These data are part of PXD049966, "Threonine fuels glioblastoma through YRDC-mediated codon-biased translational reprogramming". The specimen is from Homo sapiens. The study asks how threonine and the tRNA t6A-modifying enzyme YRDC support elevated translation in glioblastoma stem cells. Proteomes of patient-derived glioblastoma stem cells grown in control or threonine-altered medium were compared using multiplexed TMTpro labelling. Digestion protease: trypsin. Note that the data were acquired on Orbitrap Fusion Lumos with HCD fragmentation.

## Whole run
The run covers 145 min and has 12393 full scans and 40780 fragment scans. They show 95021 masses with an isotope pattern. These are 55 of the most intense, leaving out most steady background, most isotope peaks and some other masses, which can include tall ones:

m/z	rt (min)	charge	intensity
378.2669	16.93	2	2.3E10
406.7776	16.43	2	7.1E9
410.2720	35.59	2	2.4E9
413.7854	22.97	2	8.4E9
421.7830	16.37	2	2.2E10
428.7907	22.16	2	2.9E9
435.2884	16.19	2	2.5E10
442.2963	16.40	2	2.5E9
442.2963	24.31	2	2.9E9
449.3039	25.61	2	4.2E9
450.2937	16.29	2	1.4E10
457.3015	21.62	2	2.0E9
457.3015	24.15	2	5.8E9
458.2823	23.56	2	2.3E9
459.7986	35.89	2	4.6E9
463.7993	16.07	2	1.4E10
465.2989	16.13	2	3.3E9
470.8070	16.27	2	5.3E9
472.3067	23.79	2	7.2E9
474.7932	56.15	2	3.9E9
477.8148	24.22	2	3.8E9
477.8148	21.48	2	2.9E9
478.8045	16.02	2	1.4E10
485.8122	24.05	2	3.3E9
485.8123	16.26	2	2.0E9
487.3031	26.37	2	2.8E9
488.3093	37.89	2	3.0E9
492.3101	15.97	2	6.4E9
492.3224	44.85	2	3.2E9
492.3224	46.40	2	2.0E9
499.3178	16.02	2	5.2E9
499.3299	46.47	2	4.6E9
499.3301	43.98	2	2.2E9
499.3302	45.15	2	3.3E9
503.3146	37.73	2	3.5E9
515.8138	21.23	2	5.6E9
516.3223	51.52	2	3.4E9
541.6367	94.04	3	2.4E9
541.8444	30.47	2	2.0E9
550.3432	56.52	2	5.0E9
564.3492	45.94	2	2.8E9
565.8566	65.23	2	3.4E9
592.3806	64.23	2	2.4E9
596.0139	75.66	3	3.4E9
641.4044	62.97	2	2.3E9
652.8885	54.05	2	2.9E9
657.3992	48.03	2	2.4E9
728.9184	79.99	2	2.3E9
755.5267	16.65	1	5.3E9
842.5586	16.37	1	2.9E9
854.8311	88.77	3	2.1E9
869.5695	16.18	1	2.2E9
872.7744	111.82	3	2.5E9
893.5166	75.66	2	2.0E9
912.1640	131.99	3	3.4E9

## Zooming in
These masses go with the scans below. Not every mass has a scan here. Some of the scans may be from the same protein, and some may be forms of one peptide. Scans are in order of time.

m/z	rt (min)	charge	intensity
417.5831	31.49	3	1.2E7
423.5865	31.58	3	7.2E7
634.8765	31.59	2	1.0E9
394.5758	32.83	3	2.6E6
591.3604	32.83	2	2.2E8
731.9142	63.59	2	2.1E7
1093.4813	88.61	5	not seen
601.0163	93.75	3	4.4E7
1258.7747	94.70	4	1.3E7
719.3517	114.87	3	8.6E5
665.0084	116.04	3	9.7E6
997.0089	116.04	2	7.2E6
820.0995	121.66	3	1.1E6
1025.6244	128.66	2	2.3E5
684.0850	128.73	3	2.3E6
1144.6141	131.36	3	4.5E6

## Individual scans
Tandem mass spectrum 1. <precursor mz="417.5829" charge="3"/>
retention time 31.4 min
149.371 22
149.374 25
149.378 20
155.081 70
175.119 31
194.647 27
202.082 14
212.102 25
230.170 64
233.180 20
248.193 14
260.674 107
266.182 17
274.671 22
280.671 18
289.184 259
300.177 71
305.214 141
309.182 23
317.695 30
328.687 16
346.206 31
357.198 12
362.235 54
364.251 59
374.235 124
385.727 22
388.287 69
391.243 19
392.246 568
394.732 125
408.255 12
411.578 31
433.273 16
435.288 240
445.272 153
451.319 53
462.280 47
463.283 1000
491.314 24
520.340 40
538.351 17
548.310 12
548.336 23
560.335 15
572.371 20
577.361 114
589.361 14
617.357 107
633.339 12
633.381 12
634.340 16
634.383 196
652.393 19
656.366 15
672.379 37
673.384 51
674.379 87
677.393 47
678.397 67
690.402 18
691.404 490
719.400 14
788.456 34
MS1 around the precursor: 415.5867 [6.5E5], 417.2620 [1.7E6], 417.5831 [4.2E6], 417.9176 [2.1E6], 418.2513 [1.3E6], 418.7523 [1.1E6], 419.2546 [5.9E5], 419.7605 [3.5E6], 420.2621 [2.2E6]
Top hit: [TMTpro]-SAPGGGS[Dehydrated]K[TMTpro]
Match confidence: fairly confident, 85%
Alternative assignments: none
Peak identities:
149.371 22 [n/a]
149.374 25 [n/a]
149.378 20 [n/a]
155.081 70 [internal PG]
175.119 31 [n/a]
194.647 27 [n/a]
202.082 14 [n/a]
212.102 25 [internal PGG]
230.170 64 [n/a]
233.180 20 [n/a]
248.193 14 [n/a]
260.674 107 [y2++]
266.182 17 [n/a]
274.671 22 [n/a]
280.671 18 [y3-NH3++]
289.184 259 [y3++]
300.177 71 [n/a]
305.214 141 [intact tag]
309.182 23 [y4-NH3++]
317.695 30 [y4++]
328.687 16 [n/a]
346.206 31 [y5++]
357.198 12 [n/a]
362.235 54 [n/a]
364.251 59 [a1+]
374.235 124 [n/a]
385.727 22 [y6-H2O++]
388.287 69 [n/a]
391.243 19 [n/a]
392.246 568 [b1+]
394.732 125 [y6++]
408.255 12 [n/a]
411.578 31 [precursor-H2O+++]
433.273 16 [n/a]
435.288 240 [a2+]
445.272 153 [b2-H2O+]
451.319 53 [y1+]
462.280 47 [n/a]
463.283 1000 [b2+]
491.314 24 [n/a]
520.340 40 [y2+]
538.351 17 [n/a]
548.310 12 [n/a]
548.336 23 [n/a]
560.335 15 [b3+]
572.371 20 [n/a]
577.361 114 [y3+]
589.361 14 [a4+]
617.357 107 [b4+]
633.339 12 [n/a]
633.381 12 [n/a]
634.340 16 [n/a]
634.383 196 [y4+]
652.393 19 [n/a]
656.366 15 [b5-H2O+]
672.379 37 [n/a]
673.384 51 [n/a]
674.379 87 [b5+]
677.393 47 [n/a]
678.397 67 [n/a]
690.402 18 [n/a]
691.404 490 [y5+]
719.400 14 [n/a]
788.456 34 [y6+]

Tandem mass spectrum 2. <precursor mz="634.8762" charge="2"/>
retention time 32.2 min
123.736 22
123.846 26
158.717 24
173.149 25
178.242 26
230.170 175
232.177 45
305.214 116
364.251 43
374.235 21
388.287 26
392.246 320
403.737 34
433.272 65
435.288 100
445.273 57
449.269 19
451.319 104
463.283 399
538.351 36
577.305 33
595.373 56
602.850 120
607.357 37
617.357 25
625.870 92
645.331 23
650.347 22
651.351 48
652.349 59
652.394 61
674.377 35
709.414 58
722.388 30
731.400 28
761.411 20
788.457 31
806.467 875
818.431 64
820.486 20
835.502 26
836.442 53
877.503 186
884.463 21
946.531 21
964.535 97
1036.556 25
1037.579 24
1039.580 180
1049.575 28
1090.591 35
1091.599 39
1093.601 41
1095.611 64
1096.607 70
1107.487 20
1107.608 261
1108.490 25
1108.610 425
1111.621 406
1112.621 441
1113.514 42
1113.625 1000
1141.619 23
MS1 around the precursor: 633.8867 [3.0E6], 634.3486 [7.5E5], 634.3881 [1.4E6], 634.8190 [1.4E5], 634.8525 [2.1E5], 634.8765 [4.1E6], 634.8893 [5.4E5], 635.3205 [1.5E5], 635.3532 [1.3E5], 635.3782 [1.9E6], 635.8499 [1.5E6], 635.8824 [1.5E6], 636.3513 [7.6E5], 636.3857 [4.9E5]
Compared with scan 1, this peptide measures about 18.01 Da heavier. The peaks in common include that scan's b1+, b2+, b4+, b5+ and y1+. Shifted by that mass: scan 1's y2+ to 538.351, y3+ to 595.373, y4+ to 652.394, y5+ to 709.414, y6+ to 806.467.
Top hit: [TMTpro]-SAPGGGSK[TMTpro]
Match confidence: confident, 99%
Alternative assignments: none
Peak identities:
123.736 22 [n/a]
123.846 26 [n/a]
158.717 24 [n/a]
173.149 25 [n/a]
178.242 26 [n/a]
230.170 175 [n/a]
232.177 45 [n/a]
305.214 116 [intact tag]
364.251 43 [a1+]
374.235 21 [n/a]
388.287 26 [n/a]
392.246 320 [b1+]
403.737 34 [y6++]
433.272 65 [n/a]
435.288 100 [a2+]
445.273 57 [b2-H2O+]
449.269 19 [n/a]
451.319 104 [y1+]
463.283 399 [b2+]
538.351 36 [y2+]
577.305 33 [n/a]
595.373 56 [y3+]
602.850 120 [n/a]
607.357 37 [n/a]
617.357 25 [b4+]
625.870 92 [precursor-H2O++]
645.331 23 [n/a]
650.347 22 [n/a]
651.351 48 [n/a]
652.349 59 [n/a]
652.394 61 [y4+]
674.377 35 [b5+]
709.414 58 [y5+]
722.388 30 [n/a]
731.400 28 [b6+]
761.411 20 [n/a]
788.457 31 [y6-H2O+]
806.467 875 [y6+]
818.431 64 [b7+]
820.486 20 [n/a]
835.502 26 [n/a]
836.442 53 [n/a]
877.503 186 [y7+]
884.463 21 [n/a]
946.531 21 [n/a]
964.535 97 [n/a]
1036.556 25 [n/a]
1037.579 24 [n/a]
1039.580 180 [n/a]
1049.575 28 [n/a]
1090.591 35 [n/a]
1091.599 39 [n/a]
1093.601 41 [n/a]
1095.611 64 [n/a]
1096.607 70 [n/a]
1107.487 20 [n/a]
1107.608 261 [n/a]
1108.490 25 [n/a]
1108.610 425 [n/a]
1111.621 406 [n/a]
1112.621 441 [n/a]
1113.514 42 [n/a]
1113.625 1000 [n/a]
1141.619 23 [n/a]

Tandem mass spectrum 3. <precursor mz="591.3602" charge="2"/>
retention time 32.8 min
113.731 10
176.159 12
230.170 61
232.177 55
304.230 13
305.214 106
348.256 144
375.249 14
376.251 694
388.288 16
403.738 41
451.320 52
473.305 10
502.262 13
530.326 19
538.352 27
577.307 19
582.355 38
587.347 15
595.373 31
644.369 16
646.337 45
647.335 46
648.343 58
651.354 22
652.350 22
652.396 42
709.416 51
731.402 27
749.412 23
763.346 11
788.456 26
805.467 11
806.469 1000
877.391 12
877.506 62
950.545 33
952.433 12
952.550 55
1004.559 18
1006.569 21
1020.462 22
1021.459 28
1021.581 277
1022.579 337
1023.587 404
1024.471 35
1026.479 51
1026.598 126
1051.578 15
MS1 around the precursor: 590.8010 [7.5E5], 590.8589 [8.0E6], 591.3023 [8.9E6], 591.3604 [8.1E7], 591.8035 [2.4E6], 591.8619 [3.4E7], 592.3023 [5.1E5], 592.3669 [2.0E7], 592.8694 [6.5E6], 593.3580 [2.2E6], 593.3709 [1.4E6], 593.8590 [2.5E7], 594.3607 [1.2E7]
Compared with scan 2, this peptide measures about 87.03 Da lighter. The peaks in common include that scan's y1+, y2+, y3+, y4+, y5+, y6+ and y6++. Moved by the same mass: scan 2's b2+ to 376.251 (b1+ here), b4+ to 530.326 (b3+ here), b5+ to 587.347 (b4+ here), b6+ to 644.369 (b5+ here), b7+ to 731.402 (b6+ here).
Top hit: [TMTpro]-APGGGSK[TMTpro]
Match confidence: confident, 99%
Alternative assignments: none
Peak identities:
113.731 10 [n/a]
176.159 12 [n/a]
230.170 61 [n/a]
232.177 55 [n/a]
304.230 13 [n/a]
305.214 106 [intact tag]
348.256 144 [a1+]
375.249 14 [n/a]
376.251 694 [b1+]
388.288 16 [n/a]
403.738 41 [y6++]
451.320 52 [y1+]
473.305 10 [b2+]
502.262 13 [n/a]
530.326 19 [b3+]
538.352 27 [y2+]
577.307 19 [n/a]
582.355 38 [precursor-H2O++]
587.347 15 [b4+]
595.373 31 [y3+]
644.369 16 [b5+]
646.337 45 [n/a]
647.335 46 [n/a]
648.343 58 [n/a]
651.354 22 [n/a]
652.350 22 [n/a]
652.396 42 [y4+]
709.416 51 [y5+]
731.402 27 [b6+]
749.412 23 [n/a]
763.346 11 [n/a]
788.456 26 [y6-H2O+]
805.467 11 [n/a]
806.469 1000 [y6+]
877.391 12 [n/a]
877.506 62 [n/a]
950.545 33 [n/a]
952.433 12 [n/a]
952.550 55 [n/a]
1004.559 18 [n/a]
1006.569 21 [n/a]
1020.462 22 [n/a]
1021.459 28 [n/a]
1021.581 277 [n/a]
1022.579 337 [n/a]
1023.587 404 [n/a]
1024.471 35 [n/a]
1026.479 51 [n/a]
1026.598 126 [n/a]
1051.578 15 [n/a]

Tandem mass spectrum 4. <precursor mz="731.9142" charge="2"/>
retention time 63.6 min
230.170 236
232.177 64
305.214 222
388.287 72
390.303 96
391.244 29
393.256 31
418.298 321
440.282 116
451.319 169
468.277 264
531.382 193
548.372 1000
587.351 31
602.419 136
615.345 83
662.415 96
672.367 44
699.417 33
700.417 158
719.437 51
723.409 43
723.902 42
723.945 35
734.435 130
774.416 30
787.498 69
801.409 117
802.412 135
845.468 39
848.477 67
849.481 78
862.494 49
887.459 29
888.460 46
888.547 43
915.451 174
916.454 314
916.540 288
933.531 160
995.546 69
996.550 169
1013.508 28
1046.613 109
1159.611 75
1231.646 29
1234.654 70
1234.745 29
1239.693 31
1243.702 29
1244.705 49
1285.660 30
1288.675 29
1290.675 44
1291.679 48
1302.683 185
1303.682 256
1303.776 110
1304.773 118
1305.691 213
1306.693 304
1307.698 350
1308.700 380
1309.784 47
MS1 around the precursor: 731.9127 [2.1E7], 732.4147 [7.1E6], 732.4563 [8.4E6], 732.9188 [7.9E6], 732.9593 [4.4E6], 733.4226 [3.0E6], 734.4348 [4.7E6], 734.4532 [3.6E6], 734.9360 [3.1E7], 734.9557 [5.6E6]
Top hit: [TMTpro]-YFGENPK[TMTpro]
Match confidence: confident, 99%
Alternative assignments: none
Peak identities:
230.170 236 [n/a]
232.177 64 [n/a]
305.214 222 [intact tag]
388.287 72 [n/a]
390.303 96 [n/a]
391.244 29 [n/a]
393.256 31 [n/a]
418.298 321 [n/a]
440.282 116 [a1+]
451.319 169 [y1+]
468.277 264 [b1+]
531.382 193 [n/a]
548.372 1000 [y2+]
587.351 31 [a2+]
602.419 136 [n/a]
615.345 83 [b2+]
662.415 96 [y3+]
672.367 44 [b3+]
699.417 33 [n/a]
700.417 158 [n/a]
719.437 51 [n/a]
723.409 43 [n/a]
723.902 42 [n/a]
723.945 35 [n/a]
734.435 130 [n/a]
774.416 30 [n/a]
787.498 69 [n/a]
801.409 117 [b4+]
802.412 135 [n/a]
845.468 39 [n/a]
848.477 67 [y5+]
849.481 78 [n/a]
862.494 49 [n/a]
887.459 29 [a5+]
888.460 46 [n/a]
888.547 43 [n/a]
915.451 174 [b5+]
916.454 314 [n/a]
916.540 288 [n/a]
933.531 160 [n/a]
995.546 69 [y6+]
996.550 169 [n/a]
1013.508 28 [n/a]
1046.613 109 [n/a]
1159.611 75 [n/a]
1231.646 29 [n/a]
1234.654 70 [n/a]
1234.745 29 [n/a]
1239.693 31 [n/a]
1243.702 29 [n/a]
1244.705 49 [n/a]
1285.660 30 [n/a]
1288.675 29 [n/a]
1290.675 44 [n/a]
1291.679 48 [n/a]
1302.683 185 [n/a]
1303.682 256 [n/a]
1303.776 110 [n/a]
1304.773 118 [n/a]
1305.691 213 [n/a]
1306.693 304 [n/a]
1307.698 350 [n/a]
1308.700 380 [n/a]
1309.784 47 [n/a]

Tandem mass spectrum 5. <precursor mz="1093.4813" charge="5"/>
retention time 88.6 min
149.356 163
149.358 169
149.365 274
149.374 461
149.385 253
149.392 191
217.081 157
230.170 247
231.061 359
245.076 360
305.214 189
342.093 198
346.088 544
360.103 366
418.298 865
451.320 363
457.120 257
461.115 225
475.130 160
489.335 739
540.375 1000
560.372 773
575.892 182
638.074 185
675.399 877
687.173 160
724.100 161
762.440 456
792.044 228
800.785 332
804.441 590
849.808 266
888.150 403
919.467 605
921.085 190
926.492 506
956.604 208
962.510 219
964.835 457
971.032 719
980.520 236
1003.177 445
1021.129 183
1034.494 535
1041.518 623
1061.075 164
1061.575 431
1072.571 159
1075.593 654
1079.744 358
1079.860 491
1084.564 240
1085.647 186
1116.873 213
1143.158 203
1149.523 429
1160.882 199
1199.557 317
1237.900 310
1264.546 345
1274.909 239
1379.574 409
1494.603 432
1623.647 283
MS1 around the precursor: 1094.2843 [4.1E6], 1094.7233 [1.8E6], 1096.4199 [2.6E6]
Top hit: [TMTpro]-LAADEDDDDDDEEDDDEDDDDDDFDDEEAEEK[TMTpro]APVK[TMTpro]K[TMTpro]
Match confidence: confident, 99%
Alternative assignments: none
Peak identities:
149.356 163 [n/a]
149.358 169 [n/a]
149.365 274 [n/a]
149.374 461 [n/a]
149.385 253 [n/a]
149.392 191 [n/a]
217.081 157 [internal DE-CO]
230.170 247 [n/a]
231.061 359 [internal DD]
245.076 360 [internal DE]
305.214 189 [intact tag]
342.093 198 [internal DED-H2O]
346.088 544 [internal DDD]
360.103 366 [internal DED]
418.298 865 [b1+]
451.320 363 [y1+]
457.120 257 [n/a]
461.115 225 [internal DDDD]
475.130 160 [internal DEDD]
489.335 739 [b2+]
540.375 1000 [y4++]
560.372 773 [b3+]
575.892 182 [y5++]
638.074 185 [y9+++]
675.399 877 [b4+]
687.173 160 [n/a]
724.100 161 [y11+++]
762.440 456 [y12+++]
792.044 228 [y6++]
800.785 332 [y13+++]
804.441 590 [b5+]
849.808 266 [y14+++]
888.150 403 [y15+++]
919.467 605 [b6+]
921.085 190 [y8++]
926.492 506 [y16+++]
956.604 208 [y9++]
962.510 219 [n/a]
964.835 457 [y17+++]
971.032 719 [n/a]
980.520 236 [n/a]
1003.177 445 [y18+++]
1021.129 183 [y10++]
1034.494 535 [b7+]
1041.518 623 [y19+++]
1061.075 164 [n/a]
1061.575 431 [n/a]
1072.571 159 [n/a]
1075.593 654 [n/a]
1079.744 358 [y4+]
1079.860 491 [y20+++]
1084.564 240 [n/a]
1085.647 186 [y11++]
1116.873 213 [n/a]
1143.158 203 [y12++]
1149.523 429 [b8+]
1160.882 199 [n/a]
1199.557 317 [y23+++]
1237.900 310 [y24+++]
1264.546 345 [b9+]
1274.909 239 [n/a]
1379.574 409 [b10+]
1494.603 432 [b11+]
1623.647 283 [b12+]

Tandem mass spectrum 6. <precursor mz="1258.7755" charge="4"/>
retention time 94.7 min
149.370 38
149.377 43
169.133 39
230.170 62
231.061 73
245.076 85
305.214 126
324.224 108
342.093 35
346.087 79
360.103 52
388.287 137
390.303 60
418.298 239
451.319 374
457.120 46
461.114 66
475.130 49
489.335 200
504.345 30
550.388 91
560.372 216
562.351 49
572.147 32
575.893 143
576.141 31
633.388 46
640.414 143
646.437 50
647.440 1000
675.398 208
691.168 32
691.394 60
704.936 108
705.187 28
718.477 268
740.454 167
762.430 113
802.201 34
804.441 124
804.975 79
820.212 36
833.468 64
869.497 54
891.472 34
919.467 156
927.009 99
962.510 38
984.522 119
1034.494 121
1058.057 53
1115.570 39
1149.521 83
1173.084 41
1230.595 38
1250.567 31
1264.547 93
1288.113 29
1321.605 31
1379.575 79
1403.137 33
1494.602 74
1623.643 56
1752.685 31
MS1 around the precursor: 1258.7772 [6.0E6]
Top hit: [TMTpro]-LAADEDDDDDDEEDDDEDDDDDDFDDEEAEEK[TMTpro]APVK[TMTpro] picked at isotope +1
Match confidence: confident, 99%
Alternative assignments: none
Peak identities:
149.370 38 [n/a]
149.377 43 [n/a]
169.133 39 [n/a]
230.170 62 [n/a]
231.061 73 [internal DD]
245.076 85 [internal DE]
305.214 126 [intact tag]
324.224 108 [y3++]
342.093 35 [internal DED-H2O]
346.087 79 [internal DDD]
360.103 52 [internal DED]
388.287 137 [n/a]
390.303 60 [a1+]
418.298 239 [b1+]
451.319 374 [y1+]
457.120 46 [n/a]
461.114 66 [internal DDDD]
475.130 49 [internal DEDD]
489.335 200 [b2+]
504.345 30 [internal K[TMTpro]A]
550.388 91 [y2+]
560.372 216 [b3+]
562.351 49 [internal EK[TMTpro]]
572.147 32 [n/a]
575.893 143 [y5++]
576.141 31 [n/a]
633.388 46 [internal EK[TMTpro]A]
640.414 143 [y6++]
646.437 50 [n/a]
647.440 1000 [y3+]
675.398 208 [b4+]
691.168 32 [n/a]
691.394 60 [internal EEK[TMTpro]]
704.936 108 [y7++]
705.187 28 [n/a]
718.477 268 [y4+]
740.454 167 [y8++]
762.430 113 [internal AEEK[TMTpro]]
802.201 34 [n/a]
804.441 124 [b5+]
804.975 79 [y9++]
820.212 36 [n/a]
833.468 64 [n/a]
869.497 54 [y10++]
891.472 34 [a6+]
919.467 156 [b6+]
927.009 99 [y11++]
962.510 38 [n/a]
984.522 119 [y12++]
1034.494 121 [b7+]
1058.057 53 [y13++]
1115.570 39 [y14++]
1149.521 83 [b8+]
1173.084 41 [y15++]
1230.595 38 [y16++]
1250.567 31 [n/a]
1264.547 93 [b9+]
1288.113 29 [y17++]
1321.605 31 [n/a]
1379.575 79 [b10+]
1403.137 33 [y19++]
1494.602 74 [b11+]
1623.643 56 [b12+]
1752.685 31 [b13+]

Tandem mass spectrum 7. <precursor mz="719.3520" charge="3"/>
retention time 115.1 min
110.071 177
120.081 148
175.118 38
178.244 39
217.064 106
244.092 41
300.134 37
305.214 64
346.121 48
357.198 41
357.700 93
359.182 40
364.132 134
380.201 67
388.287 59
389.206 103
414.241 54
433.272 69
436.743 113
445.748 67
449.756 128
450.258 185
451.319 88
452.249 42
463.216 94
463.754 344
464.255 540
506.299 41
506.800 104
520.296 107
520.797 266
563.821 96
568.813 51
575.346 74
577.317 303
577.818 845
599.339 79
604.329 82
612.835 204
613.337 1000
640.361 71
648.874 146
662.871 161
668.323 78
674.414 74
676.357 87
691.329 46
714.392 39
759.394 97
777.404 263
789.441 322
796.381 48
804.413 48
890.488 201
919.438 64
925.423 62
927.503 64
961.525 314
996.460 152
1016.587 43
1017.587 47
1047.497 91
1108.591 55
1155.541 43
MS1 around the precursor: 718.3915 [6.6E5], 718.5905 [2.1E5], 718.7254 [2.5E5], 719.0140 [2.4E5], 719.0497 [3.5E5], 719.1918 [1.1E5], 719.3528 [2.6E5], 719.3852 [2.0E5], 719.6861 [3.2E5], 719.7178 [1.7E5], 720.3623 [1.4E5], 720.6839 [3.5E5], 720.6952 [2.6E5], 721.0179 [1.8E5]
Top hit: [TMTpro]-M[Oxidation]TDQEAIQDLWQW[Oxidation]R
Match confidence: doubtful, 30%
Alternative assignments: [TMTpro]-M[Oxidation]TDQEAIQDLW[Oxidation]QWR (doubtful, 10%)
Same sequence; the site is what is uncertain.
Peak identities for the first candidate:
110.071 177 [n/a]
120.081 148 [n/a]
175.118 38 [y1+]
178.244 39 [n/a]
217.064 106 [n/a]
244.092 41 [n/a]
300.134 37 [n/a]
305.214 64 [intact tag]
346.121 48 [n/a]
357.198 41 [n/a]
357.700 93 [n/a]
359.182 40 [y2-H2O+]
364.132 134 [n/a]
380.201 67 [n/a]
388.287 59 [n/a]
389.206 103 [n/a]
414.241 54 [n/a]
433.272 69 [n/a]
436.743 113 [n/a]
445.748 67 [n/a]
449.756 128 [n/a]
450.258 185 [n/a]
451.319 88 [n/a]
452.249 42 [b1+]
463.216 94 [n/a]
463.754 344 [n/a]
464.255 540 [n/a]
506.299 41 [n/a]
506.800 104 [n/a]
520.296 107 [n/a]
520.797 266 [n/a]
563.821 96 [n/a]
568.813 51 [n/a]
575.346 74 [n/a]
577.317 303 [n/a]
577.818 845 [n/a]
599.339 79 [n/a]
604.329 82 [n/a]
612.835 204 [n/a]
613.337 1000 [n/a]
640.361 71 [n/a]
648.874 146 [n/a]
662.871 161 [n/a]
668.323 78 [b3+]
674.414 74 [n/a]
676.357 87 [n/a]
691.329 46 [y4+]
714.392 39 [n/a]
759.394 97 [n/a]
777.404 263 [n/a]
789.441 322 [n/a]
796.381 48 [b4+]
804.413 48 [y5+]
890.488 201 [n/a]
919.438 64 [y6+]
925.423 62 [b5+]
927.503 64 [n/a]
961.525 314 [n/a]
996.460 152 [b6+]
1016.587 43 [n/a]
1017.587 47 [n/a]
1047.497 91 [y7+]
1108.591 55 [n/a]
1155.541 43 [n/a]

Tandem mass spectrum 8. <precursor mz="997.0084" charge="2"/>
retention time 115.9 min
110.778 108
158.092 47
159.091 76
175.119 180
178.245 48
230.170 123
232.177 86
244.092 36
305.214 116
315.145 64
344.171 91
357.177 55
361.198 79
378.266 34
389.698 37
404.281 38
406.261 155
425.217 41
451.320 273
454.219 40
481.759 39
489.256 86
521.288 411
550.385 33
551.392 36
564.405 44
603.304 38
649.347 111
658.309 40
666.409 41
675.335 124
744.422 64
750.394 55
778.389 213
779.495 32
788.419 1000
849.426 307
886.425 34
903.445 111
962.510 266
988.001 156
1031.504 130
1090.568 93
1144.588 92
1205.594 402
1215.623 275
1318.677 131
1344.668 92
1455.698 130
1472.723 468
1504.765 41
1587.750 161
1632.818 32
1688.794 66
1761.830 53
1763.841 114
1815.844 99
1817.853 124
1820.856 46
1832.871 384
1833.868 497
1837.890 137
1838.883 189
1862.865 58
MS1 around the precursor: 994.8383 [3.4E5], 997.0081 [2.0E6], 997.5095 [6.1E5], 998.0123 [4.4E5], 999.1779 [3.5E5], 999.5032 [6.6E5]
Top hit: [TMTpro]-TDQEAIQDLWQWR
Match confidence: confident, 99%
Alternative assignments: none
Peak identities:
110.778 108 [n/a]
158.092 47 [y1-NH3+]
159.091 76 [imm. W]
175.119 180 [y1+]
178.245 48 [n/a]
230.170 123 [n/a]
232.177 86 [n/a]
244.092 36 [internal DQ]
305.214 116 [intact tag]
315.145 64 [internal WQ]
344.171 91 [y2-NH3+]
357.177 55 [internal IQD]
361.198 79 [y2+]
378.266 34 [a1+]
389.698 37 [n/a]
404.281 38 [n/a]
406.261 155 [b1+]
425.217 41 [n/a]
451.320 273 [n/a]
454.219 40 [n/a]
481.759 39 [n/a]
489.256 86 [y3+]
521.288 411 [b2+]
550.385 33 [n/a]
551.392 36 [n/a]
564.405 44 [n/a]
603.304 38 [n/a]
649.347 111 [b3+]
658.309 40 [y4-NH3+]
666.409 41 [n/a]
675.335 124 [y4+]
744.422 64 [n/a]
750.394 55 [a4+]
778.389 213 [b4+]
779.495 32 [n/a]
788.419 1000 [y5+]
849.426 307 [b5+]
886.425 34 [y6-NH3+]
903.445 111 [y6+]
962.510 266 [b6+]
988.001 156 [precursor-H2O++]
1031.504 130 [y7+]
1090.568 93 [b7+]
1144.588 92 [y8+]
1205.594 402 [b8+]
1215.623 275 [y9+]
1318.677 131 [b9+]
1344.668 92 [y10+]
1455.698 130 [y11-NH3+]
1472.723 468 [y11+]
1504.765 41 [b10+]
1587.750 161 [y12+]
1632.818 32 [b11+]
1688.794 66 [n/a]
1761.830 53 [n/a]
1763.841 114 [n/a]
1815.844 99 [n/a]
1817.853 124 [n/a]
1820.856 46 [n/a]
1832.871 384 [n/a]
1833.868 497 [n/a]
1837.890 137 [n/a]
1838.883 189 [n/a]
1862.865 58 [n/a]

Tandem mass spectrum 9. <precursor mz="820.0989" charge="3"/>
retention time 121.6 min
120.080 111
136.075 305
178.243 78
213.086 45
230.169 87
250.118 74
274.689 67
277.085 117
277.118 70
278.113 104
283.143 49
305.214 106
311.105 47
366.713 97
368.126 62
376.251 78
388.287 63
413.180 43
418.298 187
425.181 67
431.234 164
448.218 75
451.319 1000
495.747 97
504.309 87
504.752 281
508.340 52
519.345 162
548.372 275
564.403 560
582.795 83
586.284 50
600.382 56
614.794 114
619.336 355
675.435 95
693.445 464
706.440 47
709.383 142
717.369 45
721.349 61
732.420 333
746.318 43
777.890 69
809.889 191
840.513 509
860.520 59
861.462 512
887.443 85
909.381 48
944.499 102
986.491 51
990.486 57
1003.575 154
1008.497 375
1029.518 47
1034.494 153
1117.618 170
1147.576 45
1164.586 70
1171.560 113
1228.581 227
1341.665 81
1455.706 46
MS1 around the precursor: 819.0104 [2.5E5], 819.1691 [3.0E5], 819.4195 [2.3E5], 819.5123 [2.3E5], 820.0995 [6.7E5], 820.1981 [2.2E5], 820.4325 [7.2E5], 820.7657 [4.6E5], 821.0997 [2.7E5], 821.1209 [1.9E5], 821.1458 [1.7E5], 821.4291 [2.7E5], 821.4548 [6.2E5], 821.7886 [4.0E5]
Top hit: [TMTpro]-AQDLEM[Oxidation]YGINYFEIK[TMTpro]
Match confidence: confident, 99%
Alternative assignments: none
Peak identities:
120.080 111 [imm. F]
136.075 305 [imm. Y]
178.243 78 [n/a]
213.086 45 [n/a]
230.169 87 [n/a]
250.118 74 [internal NY-CO]
274.689 67 [n/a]
277.085 117 [internal EM[Oxidation]]
277.118 70 [internal FE]
278.113 104 [internal NY]
283.143 49 [n/a]
305.214 106 [intact tag]
311.105 47 [internal M[Oxidation]Y]
366.713 97 [n/a]
368.126 62 [internal M[Oxidation]YG]
376.251 78 [b1+]
388.287 63 [n/a]
413.180 43 [n/a]
418.298 187 [n/a]
425.181 67 [internal NYF]
431.234 164 [n/a]
448.218 75 [internal YGIN]
451.319 1000 [y1+]
495.747 97 [n/a]
504.309 87 [b2+]
504.752 281 [n/a]
508.340 52 [n/a]
519.345 162 [n/a]
548.372 275 [n/a]
564.403 560 [y2+]
582.795 83 [n/a]
586.284 50 [n/a]
600.382 56 [n/a]
614.794 114 [n/a]
619.336 355 [b3+]
675.435 95 [y3-H2O+]
693.445 464 [y3+]
706.440 47 [n/a]
709.383 142 [n/a]
717.369 45 [n/a]
721.349 61 [n/a]
732.420 333 [b4+]
746.318 43 [n/a]
777.890 69 [n/a]
809.889 191 [n/a]
840.513 509 [y4+]
860.520 59 [n/a]
861.462 512 [b5+]
887.443 85 [n/a]
909.381 48 [n/a]
944.499 102 [b6-CH4SO+]
986.491 51 [n/a]
990.486 57 [b6-H2O+]
1003.575 154 [y5+]
1008.497 375 [b6+]
1029.518 47 [n/a]
1034.494 153 [n/a]
1117.618 170 [y6+]
1147.576 45 [n/a]
1164.586 70 [b8-CH4SO+]
1171.560 113 [b7+]
1228.581 227 [b8+]
1341.665 81 [b9+]
1455.706 46 [b10+]

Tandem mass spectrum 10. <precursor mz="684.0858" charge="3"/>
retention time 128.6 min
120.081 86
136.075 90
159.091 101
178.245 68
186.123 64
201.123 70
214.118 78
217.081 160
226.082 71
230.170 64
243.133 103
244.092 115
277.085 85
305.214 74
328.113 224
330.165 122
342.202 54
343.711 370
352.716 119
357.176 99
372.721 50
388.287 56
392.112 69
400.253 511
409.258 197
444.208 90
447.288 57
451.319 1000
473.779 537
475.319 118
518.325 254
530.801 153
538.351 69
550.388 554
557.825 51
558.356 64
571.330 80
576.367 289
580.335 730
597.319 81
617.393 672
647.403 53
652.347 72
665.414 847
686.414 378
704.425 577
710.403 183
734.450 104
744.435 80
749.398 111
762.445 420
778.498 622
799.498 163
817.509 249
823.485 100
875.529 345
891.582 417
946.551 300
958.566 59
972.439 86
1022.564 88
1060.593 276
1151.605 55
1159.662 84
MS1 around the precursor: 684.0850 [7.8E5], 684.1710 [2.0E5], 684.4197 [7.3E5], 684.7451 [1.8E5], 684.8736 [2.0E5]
Top hit: [TMTpro]-AAAVSLENVLLDVK[TMTpro]
Match confidence: confident, 99%
Alternative assignments: none
Peak identities:
120.081 86 [n/a]
136.075 90 [n/a]
159.091 101 [n/a]
178.245 68 [n/a]
186.123 64 [internal NV-CO]
201.123 70 [internal SL]
214.118 78 [internal NV]
217.081 160 [n/a]
226.082 71 [internal EN-H2O]
230.170 64 [n/a]
243.133 103 [internal LE]
244.092 115 [internal EN]
277.085 85 [n/a]
305.214 74 [intact tag]
328.113 224 [n/a]
330.165 122 [internal SLE]
342.202 54 [internal LLD]
343.711 370 [n/a]
352.716 119 [n/a]
357.176 99 [internal LEN]
372.721 50 [n/a]
388.287 56 [n/a]
392.112 69 [n/a]
400.253 511 [n/a]
409.258 197 [n/a]
444.208 90 [internal SLEN]
447.288 57 [b2+]
451.319 1000 [y1+]
473.779 537 [n/a]
475.319 118 [n/a]
518.325 254 [b3+]
530.801 153 [n/a]
538.351 69 [n/a]
550.388 554 [y2+]
557.825 51 [n/a]
558.356 64 [n/a]
571.330 80 [n/a]
576.367 289 [n/a]
580.335 730 [n/a]
597.319 81 [n/a]
617.393 672 [b4+]
647.403 53 [y3-H2O+]
652.347 72 [n/a]
665.414 847 [y3+]
686.414 378 [b5-H2O+]
704.425 577 [b5+]
710.403 183 [n/a]
734.450 104 [n/a]
744.435 80 [n/a]
749.398 111 [n/a]
762.445 420 [n/a]
778.498 622 [y4+]
799.498 163 [b6-H2O+]
817.509 249 [b6+]
823.485 100 [n/a]
875.529 345 [n/a]
891.582 417 [y5+]
946.551 300 [b7+]
958.566 59 [n/a]
972.439 86 [n/a]
1022.564 88 [n/a]
1060.593 276 [b8+]
1151.605 55 [n/a]
1159.662 84 [b9+]

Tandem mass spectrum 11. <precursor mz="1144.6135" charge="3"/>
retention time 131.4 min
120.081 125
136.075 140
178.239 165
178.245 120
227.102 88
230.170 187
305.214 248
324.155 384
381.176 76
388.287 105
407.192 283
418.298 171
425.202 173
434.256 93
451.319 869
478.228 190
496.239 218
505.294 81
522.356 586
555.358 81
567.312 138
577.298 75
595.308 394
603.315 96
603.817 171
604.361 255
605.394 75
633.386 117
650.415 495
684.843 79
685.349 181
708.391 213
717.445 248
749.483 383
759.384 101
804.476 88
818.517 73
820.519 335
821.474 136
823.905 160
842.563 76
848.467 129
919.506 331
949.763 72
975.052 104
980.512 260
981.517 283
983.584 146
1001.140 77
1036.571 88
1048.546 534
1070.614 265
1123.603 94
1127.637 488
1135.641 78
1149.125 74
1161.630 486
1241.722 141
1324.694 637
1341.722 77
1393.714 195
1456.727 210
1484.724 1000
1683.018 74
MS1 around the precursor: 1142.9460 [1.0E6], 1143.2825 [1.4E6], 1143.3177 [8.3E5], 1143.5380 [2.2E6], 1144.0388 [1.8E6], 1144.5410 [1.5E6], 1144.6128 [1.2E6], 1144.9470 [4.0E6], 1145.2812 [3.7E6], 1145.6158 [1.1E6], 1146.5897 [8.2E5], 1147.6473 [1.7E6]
Top hit: [TMTpro]-EGILSDEIYC[Carbamidomethyl]PPETAVLLGSYAVQAK[TMTpro]
Match confidence: confident, 99%
Alternative assignments: none
Peak identities:
120.081 125 [n/a]
136.075 140 [imm. Y]
178.239 165 [n/a]
178.245 120 [n/a]
227.102 88 [internal PE]
230.170 187 [n/a]
305.214 248 [intact tag]
324.155 384 [internal PPE]
381.176 76 [n/a]
388.287 105 [n/a]
407.192 283 [n/a]
418.298 171 [n/a]
425.202 173 [internal PPET]
434.256 93 [b1+]
451.319 869 [y1+]
478.228 190 [n/a]
496.239 218 [internal PPETA]
505.294 81 [n/a]
522.356 586 [y2+]
555.358 81 [n/a]
567.312 138 [n/a]
577.298 75 [n/a]
595.308 394 [internal PPETAV]
603.315 96 [n/a]
603.817 171 [n/a]
604.361 255 [b3+]
605.394 75 [n/a]
633.386 117 [y3-NH3+]
650.415 495 [y3+]
684.843 79 [n/a]
685.349 181 [n/a]
708.391 213 [n/a]
717.445 248 [b4+]
749.483 383 [y4+]
759.384 101 [n/a]
804.476 88 [b5+]
818.517 73 [n/a]
820.519 335 [y5+]
821.474 136 [n/a]
823.905 160 [n/a]
842.563 76 [n/a]
848.467 129 [n/a]
919.506 331 [b6+]
949.763 72 [n/a]
975.052 104 [n/a]
980.512 260 [n/a]
981.517 283 [n/a]
983.584 146 [y6+]
1001.140 77 [n/a]
1036.571 88 [n/a]
1048.546 534 [b7+]
1070.614 265 [y7+]
1123.603 94 [n/a]
1127.637 488 [y8+]
1135.641 78 [n/a]
1149.125 74 [n/a]
1161.630 486 [b8+]
1241.722 141 [n/a]
1324.694 637 [b9+]
1341.722 77 [n/a]
1393.714 195 [n/a]
1456.727 210 [a10+]
1484.724 1000 [b10+]
1683.018 74 [n/a]

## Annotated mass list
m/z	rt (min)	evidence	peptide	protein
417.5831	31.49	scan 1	[TMTpro]-SAPGGGS[Dehydrated]K[TMTpro]	NPM1
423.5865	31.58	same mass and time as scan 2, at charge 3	[TMTpro]-SAPGGGSK[TMTpro]	NPM1
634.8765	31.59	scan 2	[TMTpro]-SAPGGGSK[TMTpro]	NPM1
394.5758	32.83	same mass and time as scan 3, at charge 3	[TMTpro]-APGGGSK[TMTpro]	NPM1 (or a close relative)
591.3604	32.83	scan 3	[TMTpro]-APGGGSK[TMTpro]	NPM1 (or a close relative)
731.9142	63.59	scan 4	[TMTpro]-YFGENPK[TMTpro]	FMNL2 (or a close relative)
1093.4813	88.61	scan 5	[TMTpro]-LAADEDDDDDDEEDDDEDDDDDDFDDEEAEEK[TMTpro]APVK[TMTpro]K[TMTpro]	NPM1
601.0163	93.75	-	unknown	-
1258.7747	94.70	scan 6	[TMTpro]-LAADEDDDDDDEEDDDEDDDDDDFDDEEAEEK[TMTpro]APVK[TMTpro] picked at isotope +1	NPM1
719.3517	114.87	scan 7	[TMTpro]-M[Oxidation]TDQEAIQDLWQW[Oxidation]R (only a guess)	NPM1, if the peptide is right
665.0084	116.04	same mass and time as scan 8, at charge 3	[TMTpro]-TDQEAIQDLWQWR	NPM1
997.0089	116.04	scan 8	[TMTpro]-TDQEAIQDLWQWR	NPM1
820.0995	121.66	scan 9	[TMTpro]-AQDLEM[Oxidation]YGINYFEIK[TMTpro]	EZR
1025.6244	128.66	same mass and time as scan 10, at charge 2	[TMTpro]-AAAVSLENVLLDVK[TMTpro]	FMNL2 (or a close relative)
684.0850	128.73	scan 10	[TMTpro]-AAAVSLENVLLDVK[TMTpro]	FMNL2 (or a close relative)
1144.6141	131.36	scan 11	[TMTpro]-EGILSDEIYC[Carbamidomethyl]PPETAVLLGSYAVQAK[TMTpro]	EZR

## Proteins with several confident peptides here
- Scans 1, 2, 3, 5, 6 and 8: 5 peptides of Nucleophosmin (NPM1, P06748). These scans cover residues 143-150, 158-194 and 279-291 of its 294 residues. 1 of the peptides could also come from a close relative. Scan 7 may belong here too.
- Scans 4 and 10: 2 peptides of Formin-like protein 2 (FMNL2, Q96PY5). These scans cover residues 891-904 and 957-963 of its 1086 residues. Each could also come from a close relative.
- Scans 9 and 11: 2 peptides of Ezrin (EZR, P15311). These scans cover residues 108-133 and 195-209 of its 586 residues.